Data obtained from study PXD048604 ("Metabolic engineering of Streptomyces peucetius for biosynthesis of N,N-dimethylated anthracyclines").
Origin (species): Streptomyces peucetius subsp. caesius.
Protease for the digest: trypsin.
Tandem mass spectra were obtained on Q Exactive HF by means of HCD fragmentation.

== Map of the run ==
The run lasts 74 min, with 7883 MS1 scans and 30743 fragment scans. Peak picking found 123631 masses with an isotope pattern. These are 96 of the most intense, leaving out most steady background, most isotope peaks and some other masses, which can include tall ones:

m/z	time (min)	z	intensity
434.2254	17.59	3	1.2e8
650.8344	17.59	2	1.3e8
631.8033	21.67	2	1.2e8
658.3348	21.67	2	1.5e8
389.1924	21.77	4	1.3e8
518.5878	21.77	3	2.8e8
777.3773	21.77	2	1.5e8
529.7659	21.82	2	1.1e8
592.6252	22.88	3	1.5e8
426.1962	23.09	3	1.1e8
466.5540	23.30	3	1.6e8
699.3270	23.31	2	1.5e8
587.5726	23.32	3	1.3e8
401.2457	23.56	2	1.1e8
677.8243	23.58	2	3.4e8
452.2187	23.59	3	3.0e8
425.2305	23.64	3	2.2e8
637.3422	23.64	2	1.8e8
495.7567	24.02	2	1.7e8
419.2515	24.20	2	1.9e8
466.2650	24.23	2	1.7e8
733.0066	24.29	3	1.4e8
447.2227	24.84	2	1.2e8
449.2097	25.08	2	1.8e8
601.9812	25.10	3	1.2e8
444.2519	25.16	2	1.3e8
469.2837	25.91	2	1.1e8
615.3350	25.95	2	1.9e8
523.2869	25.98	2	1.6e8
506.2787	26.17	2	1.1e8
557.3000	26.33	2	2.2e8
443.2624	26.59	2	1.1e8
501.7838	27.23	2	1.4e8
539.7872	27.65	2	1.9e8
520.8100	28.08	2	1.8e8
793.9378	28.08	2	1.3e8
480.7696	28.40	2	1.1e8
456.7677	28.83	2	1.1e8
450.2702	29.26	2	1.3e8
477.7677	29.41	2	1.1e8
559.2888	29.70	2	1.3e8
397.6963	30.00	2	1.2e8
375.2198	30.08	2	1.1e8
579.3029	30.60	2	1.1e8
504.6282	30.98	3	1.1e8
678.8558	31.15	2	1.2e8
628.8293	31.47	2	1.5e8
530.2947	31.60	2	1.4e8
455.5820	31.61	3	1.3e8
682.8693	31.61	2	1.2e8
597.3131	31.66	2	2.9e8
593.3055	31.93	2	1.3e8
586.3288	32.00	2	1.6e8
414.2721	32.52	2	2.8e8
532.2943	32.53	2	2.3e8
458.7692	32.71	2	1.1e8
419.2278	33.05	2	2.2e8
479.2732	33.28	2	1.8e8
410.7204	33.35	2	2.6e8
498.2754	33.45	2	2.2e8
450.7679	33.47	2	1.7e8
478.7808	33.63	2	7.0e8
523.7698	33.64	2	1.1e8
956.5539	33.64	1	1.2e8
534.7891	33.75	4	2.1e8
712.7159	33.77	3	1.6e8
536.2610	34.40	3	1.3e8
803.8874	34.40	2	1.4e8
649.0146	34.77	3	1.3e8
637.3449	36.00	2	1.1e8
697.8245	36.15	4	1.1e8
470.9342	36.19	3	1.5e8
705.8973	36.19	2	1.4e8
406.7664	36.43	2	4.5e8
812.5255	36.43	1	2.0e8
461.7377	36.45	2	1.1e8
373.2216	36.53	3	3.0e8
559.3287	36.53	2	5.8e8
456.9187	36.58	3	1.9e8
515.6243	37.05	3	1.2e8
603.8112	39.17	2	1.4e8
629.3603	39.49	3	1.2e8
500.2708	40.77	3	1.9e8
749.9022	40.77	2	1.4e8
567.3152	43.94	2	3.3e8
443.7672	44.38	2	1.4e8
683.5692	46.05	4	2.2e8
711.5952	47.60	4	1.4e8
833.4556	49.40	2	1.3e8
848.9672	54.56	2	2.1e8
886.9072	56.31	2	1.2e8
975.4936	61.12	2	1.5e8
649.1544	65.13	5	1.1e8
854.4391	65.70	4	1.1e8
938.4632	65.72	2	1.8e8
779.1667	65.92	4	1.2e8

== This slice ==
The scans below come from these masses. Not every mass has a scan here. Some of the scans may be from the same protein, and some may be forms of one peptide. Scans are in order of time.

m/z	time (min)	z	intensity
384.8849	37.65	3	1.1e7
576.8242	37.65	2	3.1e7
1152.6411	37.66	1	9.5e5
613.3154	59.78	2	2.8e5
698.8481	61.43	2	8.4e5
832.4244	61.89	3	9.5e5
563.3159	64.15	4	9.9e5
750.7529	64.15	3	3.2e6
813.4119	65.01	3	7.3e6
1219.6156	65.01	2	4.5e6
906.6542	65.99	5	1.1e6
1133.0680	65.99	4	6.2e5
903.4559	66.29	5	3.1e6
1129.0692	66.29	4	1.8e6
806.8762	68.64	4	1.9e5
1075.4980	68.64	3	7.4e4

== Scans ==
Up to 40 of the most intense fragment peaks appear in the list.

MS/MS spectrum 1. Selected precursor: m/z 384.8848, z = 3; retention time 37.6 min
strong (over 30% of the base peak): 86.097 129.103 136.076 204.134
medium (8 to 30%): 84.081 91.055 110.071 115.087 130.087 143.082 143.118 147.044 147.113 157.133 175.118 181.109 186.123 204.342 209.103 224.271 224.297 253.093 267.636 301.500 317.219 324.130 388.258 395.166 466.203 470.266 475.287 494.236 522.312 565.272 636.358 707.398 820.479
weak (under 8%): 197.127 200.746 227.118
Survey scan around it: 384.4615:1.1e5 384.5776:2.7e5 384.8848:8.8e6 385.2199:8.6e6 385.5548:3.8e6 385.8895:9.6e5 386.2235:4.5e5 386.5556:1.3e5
Identified fragments: 147.11 -> y1 | 204.13 -> y2 | 317.22 -> y3 | 388.26 -> y4 | 475.29 -> y5 | 470.27 -> y9²⁺ | 143.08 -> b2 | 466.20 -> b5 | 565.27 -> b6 | 129.10 -> y1-H2O | 130.09 -> y1-NH3 | 115.09 -> a2 | 186.12 -> a3 | 181.11 -> int AH-CO | 209.10 -> int AH | 253.09 -> int HD | 324.13 -> int AHD | 395.17 -> int AAHD | 84.08 -> K-NH3 immonium | 86.10 -> L/I immonium | 110.07 -> H immonium
Putative IDs: {"AAAHDVLSALGK": "very strong, 99%"}
Source protein: Citrate synthase (OGH68_12335, A0ABY6I8L1)
Looks chimeric with: YGLLANPHLR (3+, m/z 385.22): 175.12 -> y1 | 522.31 -> y4 | 636.36 -> y5 | 707.40 -> y6 | 820.48 -> y7

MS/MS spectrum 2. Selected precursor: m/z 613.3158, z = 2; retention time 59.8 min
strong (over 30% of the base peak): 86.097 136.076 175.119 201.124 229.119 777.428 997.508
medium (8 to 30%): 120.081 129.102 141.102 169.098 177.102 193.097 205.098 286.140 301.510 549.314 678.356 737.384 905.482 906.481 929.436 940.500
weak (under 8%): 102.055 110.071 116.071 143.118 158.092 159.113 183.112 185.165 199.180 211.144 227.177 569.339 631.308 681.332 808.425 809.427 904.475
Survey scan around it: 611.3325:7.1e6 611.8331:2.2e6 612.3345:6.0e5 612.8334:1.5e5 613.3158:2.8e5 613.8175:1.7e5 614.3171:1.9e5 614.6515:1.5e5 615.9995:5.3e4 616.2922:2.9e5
Identified fragments: 175.12 -> y1 | 549.31 -> y4 | 678.36 -> y5 | 777.43 -> y6 | 940.50 -> y7 | 997.51 -> y8 | 229.12 -> b2 | 286.14 -> b3 | 158.09 -> y1-NH3 | 201.12 -> a2 | 86.10 -> L/I immonium | 102.06 -> E immonium | 120.08 -> F immonium | 136.08 -> Y immonium
Putative IDs: {"DLGYVENFLR": "very strong, 99%"}
Source protein: Citrate synthase (OGH68_12335, A0ABY6I8L1)

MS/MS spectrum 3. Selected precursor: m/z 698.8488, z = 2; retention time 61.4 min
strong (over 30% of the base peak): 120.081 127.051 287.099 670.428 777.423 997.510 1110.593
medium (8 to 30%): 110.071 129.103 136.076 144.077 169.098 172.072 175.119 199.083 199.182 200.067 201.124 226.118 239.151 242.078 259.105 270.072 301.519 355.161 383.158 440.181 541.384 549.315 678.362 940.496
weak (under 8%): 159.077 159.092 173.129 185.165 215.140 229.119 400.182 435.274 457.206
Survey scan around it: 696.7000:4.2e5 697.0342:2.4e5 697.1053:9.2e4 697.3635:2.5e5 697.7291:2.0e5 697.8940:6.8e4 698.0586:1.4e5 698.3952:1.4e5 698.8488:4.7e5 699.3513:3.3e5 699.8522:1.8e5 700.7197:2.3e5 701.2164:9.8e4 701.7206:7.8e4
Compared with scan 2, this peptide measures about 171.07 Da heavier. Shared peaks include scan 2's y1, y4, y5, y6, y7 and y8. Moved by the same mass: that scan's b2 to 400.18 (b3 here), b3 to 457.21 (b4 here).
Identified fragments: 175.12 -> y1 | 435.27 -> y3 | 549.32 -> y4 | 678.36 -> y5 | 777.42 -> y6 | 940.50 -> y7 | 997.51 -> y8 | 1110.59 -> y9 | 172.07 -> b1 | 287.10 -> b2 | 400.18 -> b3 | 457.21 -> b4 | 270.07 -> b2-NH3 | 383.16 -> b3-NH3 | 440.18 -> b4-NH3 | 144.08 -> a1 | 259.11 -> a2 | 201.12 -> int DL-CO | 229.12 -> int DL | 120.08 -> F immonium | 136.08 -> Y immonium
Putative IDs: {"(+57.02)-NDLGYVENFLR": "moderate, 75%", "ND(+57.02)LGYVENFLR": "very weak, 5%"}
Positional isomers that this scan does not fully resolve.
Source protein: Citrate synthase (OGH68_12335, A0ABY6I8L1), if the peptide is right

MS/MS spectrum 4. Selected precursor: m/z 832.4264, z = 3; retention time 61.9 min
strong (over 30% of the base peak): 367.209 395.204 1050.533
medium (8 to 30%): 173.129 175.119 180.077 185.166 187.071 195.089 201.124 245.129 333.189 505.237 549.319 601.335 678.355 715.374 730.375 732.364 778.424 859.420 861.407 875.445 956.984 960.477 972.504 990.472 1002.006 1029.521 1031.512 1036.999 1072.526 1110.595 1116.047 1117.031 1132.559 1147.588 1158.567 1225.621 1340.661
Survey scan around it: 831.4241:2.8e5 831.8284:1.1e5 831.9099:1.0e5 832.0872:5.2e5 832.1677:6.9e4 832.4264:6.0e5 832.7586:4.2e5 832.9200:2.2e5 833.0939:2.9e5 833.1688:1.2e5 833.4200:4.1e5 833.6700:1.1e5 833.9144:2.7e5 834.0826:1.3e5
Identified fragments: 175.12 -> y1 | 549.32 -> y4 | 678.36 -> y5 | 1110.60 -> y9 | 1225.62 -> y10 | 1340.66 -> y11 | 1002.01 -> y16²⁺ | 1050.53 -> y17²⁺ | 201.12 -> b2 | 395.20 -> b4 | 859.42 -> b15²⁺ | 173.13 -> a2 | 367.21 -> a4 | 195.09 -> int GH | 245.13 -> int PF
Putative IDs: {"SIGHPFVYPRN(+0.98)DLGYVENFLR as its M+1 isotope": "strong, 85%"}
Source protein: Citrate synthase (OGH68_12335, A0ABY6I8L1)

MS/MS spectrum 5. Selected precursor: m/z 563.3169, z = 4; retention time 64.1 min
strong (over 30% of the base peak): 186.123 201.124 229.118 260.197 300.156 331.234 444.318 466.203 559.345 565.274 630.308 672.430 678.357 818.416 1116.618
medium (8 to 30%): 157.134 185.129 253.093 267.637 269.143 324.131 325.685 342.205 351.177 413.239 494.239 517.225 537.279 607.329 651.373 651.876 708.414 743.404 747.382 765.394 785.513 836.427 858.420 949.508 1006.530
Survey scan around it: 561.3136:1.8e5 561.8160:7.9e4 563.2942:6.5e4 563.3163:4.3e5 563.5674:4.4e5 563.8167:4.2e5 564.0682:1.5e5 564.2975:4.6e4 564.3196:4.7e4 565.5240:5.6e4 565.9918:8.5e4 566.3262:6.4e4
Identified fragments: 260.20 -> y2 | 331.23 -> y3 | 444.32 -> y4 | 559.35 -> y5 | 672.43 -> y6 | 785.51 -> y7 | 1116.62 -> y10 | 651.37 -> y12²⁺ | 351.18 -> b4 | 466.20 -> b5 | 565.27 -> b6 | 678.36 -> b7 | 765.39 -> b8 | 836.43 -> b9 | 949.51 -> b10 | 1006.53 -> b11 | 747.38 -> b8-H2O | 818.42 -> b9-H2O | 186.12 -> a3 | 537.28 -> a6 | 157.13 -> int AL-CO | 185.13 -> int AL | 201.12 -> int LS | 229.12 -> int LD | 253.09 -> int HD | 300.16 -> int DIA | 324.13 -> int AHD | 342.21 -> int LLD | 413.24 -> int LDIA | 651.88 -> y12²⁺ 13C
Putative IDs: {"AAAHDVLSALGKSDELLDIALK": "very strong, 99%"}
Source protein: Citrate synthase (OGH68_12335, A0ABY6I8L1)

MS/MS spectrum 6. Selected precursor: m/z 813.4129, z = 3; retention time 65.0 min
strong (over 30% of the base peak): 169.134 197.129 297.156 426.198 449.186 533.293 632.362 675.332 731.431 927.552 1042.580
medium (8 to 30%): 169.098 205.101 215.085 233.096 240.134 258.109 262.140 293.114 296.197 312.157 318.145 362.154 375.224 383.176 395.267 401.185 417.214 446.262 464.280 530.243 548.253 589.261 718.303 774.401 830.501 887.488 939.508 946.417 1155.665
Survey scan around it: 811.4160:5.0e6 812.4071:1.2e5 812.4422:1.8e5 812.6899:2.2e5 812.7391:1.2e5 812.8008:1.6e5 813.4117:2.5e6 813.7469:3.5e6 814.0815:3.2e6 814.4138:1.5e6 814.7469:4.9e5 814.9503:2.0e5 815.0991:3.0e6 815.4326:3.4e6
Identified fragments: 262.14 -> y2 | 375.22 -> y3 | 446.26 -> y4 | 533.29 -> y5 | 632.36 -> y6 | 731.43 -> y7 | 830.50 -> y8 | 927.55 -> y9 | 464.28 -> y9²⁺ | 1042.58 -> y10 | 1155.67 -> y11 | 233.10 -> b2 | 215.09 -> b2-H2O | 362.15 -> b3-H2O | 449.19 -> b4-H2O | 548.25 -> b5-H2O | 205.10 -> a2 | 169.10 -> int PA | 169.13 -> int VP-CO | 197.13 -> int VP | 258.11 -> int QE | 293.11 -> int EY | 296.20 -> int PVV | 297.16 -> int PAQ | 312.16 -> int DPV | 395.27 -> int PVVV | 426.20 -> int PAQE | 589.26 -> int PAQEY | 718.30 -> int PAQEYE
Putative IDs: {"MTFSVPAQEYELDPVVVSALDK": "very strong, 99%"}
Source protein: Citrate synthase (OGH68_12335, A0ABY6I8L1)

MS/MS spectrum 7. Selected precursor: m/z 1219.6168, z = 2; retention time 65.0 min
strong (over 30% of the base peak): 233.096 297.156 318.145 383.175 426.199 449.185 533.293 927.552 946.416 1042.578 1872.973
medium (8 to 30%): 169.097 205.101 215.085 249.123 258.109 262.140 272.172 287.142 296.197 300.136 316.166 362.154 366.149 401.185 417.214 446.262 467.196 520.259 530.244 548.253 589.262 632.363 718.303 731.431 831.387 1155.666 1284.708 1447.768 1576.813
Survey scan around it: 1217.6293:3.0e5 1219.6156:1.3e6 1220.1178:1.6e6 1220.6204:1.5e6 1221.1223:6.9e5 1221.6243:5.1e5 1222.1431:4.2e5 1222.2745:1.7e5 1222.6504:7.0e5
Same neutral mass as scan 6, at another charge and at about the same time. Shared peaks include that scan's y2, y4, y5, y6, y7, y9, y10 and y11.
Identified fragments: 262.14 -> y2 | 446.26 -> y4 | 533.29 -> y5 | 632.36 -> y6 | 731.43 -> y7 | 927.55 -> y9 | 1042.58 -> y10 | 1155.67 -> y11 | 1284.71 -> y12 | 1447.77 -> y13 | 1576.81 -> y14 | 1872.97 -> y17 | 233.10 -> b2 | 467.20 -> b4 | 215.09 -> b2-H2O | 362.15 -> b3-H2O | 449.19 -> b4-H2O | 548.25 -> b5-H2O | 205.10 -> a2 | 169.10 -> int PA | 249.12 -> int TF | 258.11 -> int QE | 296.20 -> int PVV | 297.16 -> int PAQ | 426.20 -> int PAQE | 589.26 -> int PAQEY | 718.30 -> int PAQEYE
Putative IDs: {"MTFSVPAQEYELDPVVVSALDK": "very strong, 99%"}
Source protein: Citrate synthase (OGH68_12335, A0ABY6I8L1)

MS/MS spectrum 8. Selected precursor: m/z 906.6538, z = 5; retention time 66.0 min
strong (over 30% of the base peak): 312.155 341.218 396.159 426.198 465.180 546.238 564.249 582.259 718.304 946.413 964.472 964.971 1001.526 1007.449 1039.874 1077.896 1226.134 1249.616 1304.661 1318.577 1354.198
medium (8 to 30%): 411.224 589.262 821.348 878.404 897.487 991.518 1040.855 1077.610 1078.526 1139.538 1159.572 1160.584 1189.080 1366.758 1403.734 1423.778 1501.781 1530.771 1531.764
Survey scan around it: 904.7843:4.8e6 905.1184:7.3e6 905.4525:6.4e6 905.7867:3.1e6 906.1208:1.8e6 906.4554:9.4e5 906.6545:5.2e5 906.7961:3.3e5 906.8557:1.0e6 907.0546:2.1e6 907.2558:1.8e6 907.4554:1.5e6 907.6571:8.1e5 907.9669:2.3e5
Identified fragments: 1318.58 -> y11 | 821.35 -> y14²⁺ | 1304.66 -> y23²⁺ | 1354.20 -> y24²⁺ | 1403.73 -> y25²⁺ | 1501.78 -> y27²⁺ | 1001.53 -> y27³⁺ | 1039.87 -> y28³⁺ | 396.16 -> b3 | 582.26 -> b5 | 878.40 -> b8 | 1007.45 -> b9 | 1160.58 -> y20-NH3²⁺ | 465.18 -> b4-H2O | 564.25 -> b5-H2O | 312.16 -> int DPV | 411.22 -> int DPVV | 426.20 -> int PAQE | 589.26 -> int PAQEY | 718.30 -> int PAQEYE
Putative IDs: {"M(+15.99)TFSVPAQEYELDPVVVSALDKLLILHADHEQNC(+57.02)STSTVR": "strong, 90%"}
Source protein: Citrate synthase (OGH68_12335, A0ABY6I8L1)

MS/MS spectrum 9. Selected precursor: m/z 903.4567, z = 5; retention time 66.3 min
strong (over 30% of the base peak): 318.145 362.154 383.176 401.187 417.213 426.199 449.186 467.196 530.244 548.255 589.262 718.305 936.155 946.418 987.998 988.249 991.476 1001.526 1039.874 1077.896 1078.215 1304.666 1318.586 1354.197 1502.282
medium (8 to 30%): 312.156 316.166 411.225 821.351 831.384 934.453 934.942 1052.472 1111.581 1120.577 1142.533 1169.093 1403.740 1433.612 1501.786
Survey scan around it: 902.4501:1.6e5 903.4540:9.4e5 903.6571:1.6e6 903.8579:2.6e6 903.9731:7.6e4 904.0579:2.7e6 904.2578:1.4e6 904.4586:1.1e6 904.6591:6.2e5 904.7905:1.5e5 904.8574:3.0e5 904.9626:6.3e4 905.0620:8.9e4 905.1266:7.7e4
Relative to scan 8, this peptide measures about 15.99 Da lighter. The peaks in common include that scan's y11, y14²⁺, y23²⁺, y24²⁺, y25²⁺, y27²⁺, y27³⁺ and y28³⁺.
Identified fragments: 1052.47 -> y9 | 1318.59 -> y11 | 1433.61 -> y12 | 821.35 -> y14²⁺ | 934.45 -> y16²⁺ | 1111.58 -> y19²⁺ | 1169.09 -> y20²⁺ | 1304.67 -> y23²⁺ | 1354.20 -> y24²⁺ | 1403.74 -> y25²⁺ | 936.16 -> y25³⁺ | 1501.79 -> y27²⁺ | 1001.53 -> y27³⁺ | 1039.87 -> y28³⁺ | 1120.58 -> y30³⁺ | 467.20 -> b4 | 362.15 -> b3-H2O | 449.19 -> b4-H2O | 548.26 -> b5-H2O | 312.16 -> int DPV | 411.23 -> int DPVV | 426.20 -> int PAQE | 589.26 -> int PAQEY | 718.31 -> int PAQEYE | 1502.28 -> y27²⁺ 13C
Putative IDs: {"MTFSVPAQEYELDPVVVSALDKLLILHADHEQNC(+57.02)STSTVR": "strong, 90%"}
Source protein: Citrate synthase (OGH68_12335, A0ABY6I8L1)

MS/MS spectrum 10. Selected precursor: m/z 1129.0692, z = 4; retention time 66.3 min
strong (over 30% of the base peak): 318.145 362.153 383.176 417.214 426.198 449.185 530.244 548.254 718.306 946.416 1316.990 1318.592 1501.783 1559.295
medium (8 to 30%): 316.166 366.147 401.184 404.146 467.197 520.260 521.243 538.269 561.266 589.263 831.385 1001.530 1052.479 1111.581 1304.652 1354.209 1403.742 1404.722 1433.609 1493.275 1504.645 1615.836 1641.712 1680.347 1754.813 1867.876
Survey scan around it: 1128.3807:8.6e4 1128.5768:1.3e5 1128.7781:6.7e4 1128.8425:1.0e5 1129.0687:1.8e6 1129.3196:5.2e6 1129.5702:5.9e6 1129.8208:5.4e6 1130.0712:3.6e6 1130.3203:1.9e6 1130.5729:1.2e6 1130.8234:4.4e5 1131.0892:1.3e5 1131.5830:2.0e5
Same neutral mass as scan 9, at another charge and at about the same time. Shared peaks include scan 9's y11, y12, y19²⁺, y23²⁺, y24²⁺, y25²⁺, y27²⁺ and y27³⁺.
Identified fragments: 1052.48 -> y9 | 1318.59 -> y11 | 1433.61 -> y12 | 1504.65 -> y13 | 1641.71 -> y14 | 1754.81 -> y15 | 1867.88 -> y16 | 1111.58 -> y19²⁺ | 1304.65 -> y23²⁺ | 1354.21 -> y24²⁺ | 1403.74 -> y25²⁺ | 1501.78 -> y27²⁺ | 1001.53 -> y27³⁺ | 1559.30 -> y28²⁺ | 1615.84 -> y29²⁺ | 1680.35 -> y30²⁺ | 467.20 -> b4 | 1493.28 -> y27-NH3²⁺ | 362.15 -> b3-H2O | 449.19 -> b4-H2O | 548.25 -> b5-H2O | 426.20 -> int PAQE | 589.26 -> int PAQEY | 718.31 -> int PAQEYE
Putative IDs: {"MTFSVPAQEYELDPVVVSALDKLLILHADHEQNC(+57.02)STSTVR": "strong, 90%"}
Source protein: Citrate synthase (OGH68_12335, A0ABY6I8L1)

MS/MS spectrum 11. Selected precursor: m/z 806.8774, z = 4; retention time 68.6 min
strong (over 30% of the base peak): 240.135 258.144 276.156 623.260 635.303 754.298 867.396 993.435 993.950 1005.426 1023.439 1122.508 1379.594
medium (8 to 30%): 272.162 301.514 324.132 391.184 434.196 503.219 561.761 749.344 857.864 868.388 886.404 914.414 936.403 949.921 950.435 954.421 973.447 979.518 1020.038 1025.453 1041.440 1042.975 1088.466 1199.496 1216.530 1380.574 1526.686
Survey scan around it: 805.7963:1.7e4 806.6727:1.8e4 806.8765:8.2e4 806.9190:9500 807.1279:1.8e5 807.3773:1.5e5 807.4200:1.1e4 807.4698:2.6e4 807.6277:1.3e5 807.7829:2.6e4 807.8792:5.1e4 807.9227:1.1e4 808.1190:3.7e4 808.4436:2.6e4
Identified fragments: 276.16 -> y2 | 391.18 -> y3 | 635.30 -> y5 | 749.34 -> y6 | 886.40 -> y7 | 973.45 -> y8 | 1088.47 -> y9 | 1216.53 -> y10 | 1379.59 -> y11 | 857.86 -> y14²⁺ | 914.41 -> y15²⁺ | 949.92 -> y16²⁺ | 993.44 -> y17²⁺ | 1042.98 -> y18²⁺ | 324.13 -> b3 | 623.26 -> b6 | 754.30 -> b7 | 867.40 -> b8 | 434.20 -> b8²⁺ | 954.42 -> b9 | 1041.44 -> b10 | 258.14 -> y2-H2O | 868.39 -> y7-H2O | 1199.50 -> y10-NH3 | 936.40 -> b9-H2O | 1023.44 -> b10-H2O | 1122.51 -> b11-H2O | 561.76 -> b11-H2O²⁺ | 272.16 -> int SAL
Putative IDs: {"DAHPMAMLSSVVSALSTFYQDSHNPFDEK": "very strong, 99%"}
Source protein: Citrate synthase (OGH68_12335, A0ABY6I8L1)

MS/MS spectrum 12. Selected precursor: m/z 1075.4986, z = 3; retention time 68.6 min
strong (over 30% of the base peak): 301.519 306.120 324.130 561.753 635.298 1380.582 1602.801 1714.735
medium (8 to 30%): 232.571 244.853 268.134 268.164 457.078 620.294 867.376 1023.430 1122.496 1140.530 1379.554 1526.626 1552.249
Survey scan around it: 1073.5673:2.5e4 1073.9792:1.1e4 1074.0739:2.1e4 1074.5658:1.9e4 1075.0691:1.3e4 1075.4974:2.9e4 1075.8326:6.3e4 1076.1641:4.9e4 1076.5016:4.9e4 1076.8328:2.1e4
The same neutral mass as scan 11, in a different charge state and at about the same time. Shared peaks include that scan's b3, b8 and y5.
Identified fragments: 635.30 -> y5 | 1526.63 -> y12 | 1714.74 -> y14 | 324.13 -> b3 | 867.38 -> b8 | 1140.53 -> b11 | 620.29 -> b12²⁺ | 306.12 -> b3-H2O | 1023.43 -> b10-H2O | 1122.50 -> b11-H2O | 561.75 -> b11-H2O²⁺
Putative IDs: {"DAHPMAMLSSVVSALSTFYQDSHNPFDEK": "strong, 90%"}
Source protein: Citrate synthase (OGH68_12335, A0ABY6I8L1)

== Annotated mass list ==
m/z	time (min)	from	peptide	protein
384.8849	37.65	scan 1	AAAHDVLSALGK	Citrate synthase (A0ABY6I8L1)
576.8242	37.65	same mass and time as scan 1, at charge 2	AAAHDVLSALGK	Citrate synthase (A0ABY6I8L1)
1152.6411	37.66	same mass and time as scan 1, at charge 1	AAAHDVLSALGK	Citrate synthase (A0ABY6I8L1)
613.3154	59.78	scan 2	DLGYVENFLR	Citrate synthase (A0ABY6I8L1)
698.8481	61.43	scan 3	(+57.02)-NDLGYVENFLR (uncertain)	Citrate synthase (A0ABY6I8L1), if the peptide is right
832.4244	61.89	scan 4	SIGHPFVYPRN(+0.98)DLGYVENFLR as its M+1 isotope	Citrate synthase (A0ABY6I8L1)
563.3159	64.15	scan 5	AAAHDVLSALGKSDELLDIALK	Citrate synthase (A0ABY6I8L1)
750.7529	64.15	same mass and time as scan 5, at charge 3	AAAHDVLSALGKSDELLDIALK	Citrate synthase (A0ABY6I8L1)
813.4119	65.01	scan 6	MTFSVPAQEYELDPVVVSALDK	Citrate synthase (A0ABY6I8L1)
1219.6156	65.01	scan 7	MTFSVPAQEYELDPVVVSALDK	Citrate synthase (A0ABY6I8L1)
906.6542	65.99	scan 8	M(+15.99)TFSVPAQEYELDPVVVSALDKLLILHADHEQNC(+57.02)STSTVR	Citrate synthase (A0ABY6I8L1)
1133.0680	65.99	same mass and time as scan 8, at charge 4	M(+15.99)TFSVPAQEYELDPVVVSALDKLLILHADHEQNC(+57.02)STSTVR	Citrate synthase (A0ABY6I8L1)
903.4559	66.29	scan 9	MTFSVPAQEYELDPVVVSALDKLLILHADHEQNC(+57.02)STSTVR	Citrate synthase (A0ABY6I8L1)
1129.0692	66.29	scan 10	MTFSVPAQEYELDPVVVSALDKLLILHADHEQNC(+57.02)STSTVR	Citrate synthase (A0ABY6I8L1)
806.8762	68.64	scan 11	DAHPMAMLSSVVSALSTFYQDSHNPFDEK	Citrate synthase (A0ABY6I8L1)
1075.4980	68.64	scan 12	DAHPMAMLSSVVSALSTFYQDSHNPFDEK	Citrate synthase (A0ABY6I8L1)

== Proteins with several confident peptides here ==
- Scans 1, 2, 4, 5, 6, 7, 8, 9, 10, 11 and 12: 7 peptides of Citrate synthase (OGH68_12335, A0ABY6I8L1). These scans cover residues 128-156, 180-240 and 322-343 of its 429 residues. Scan 3 may belong here too.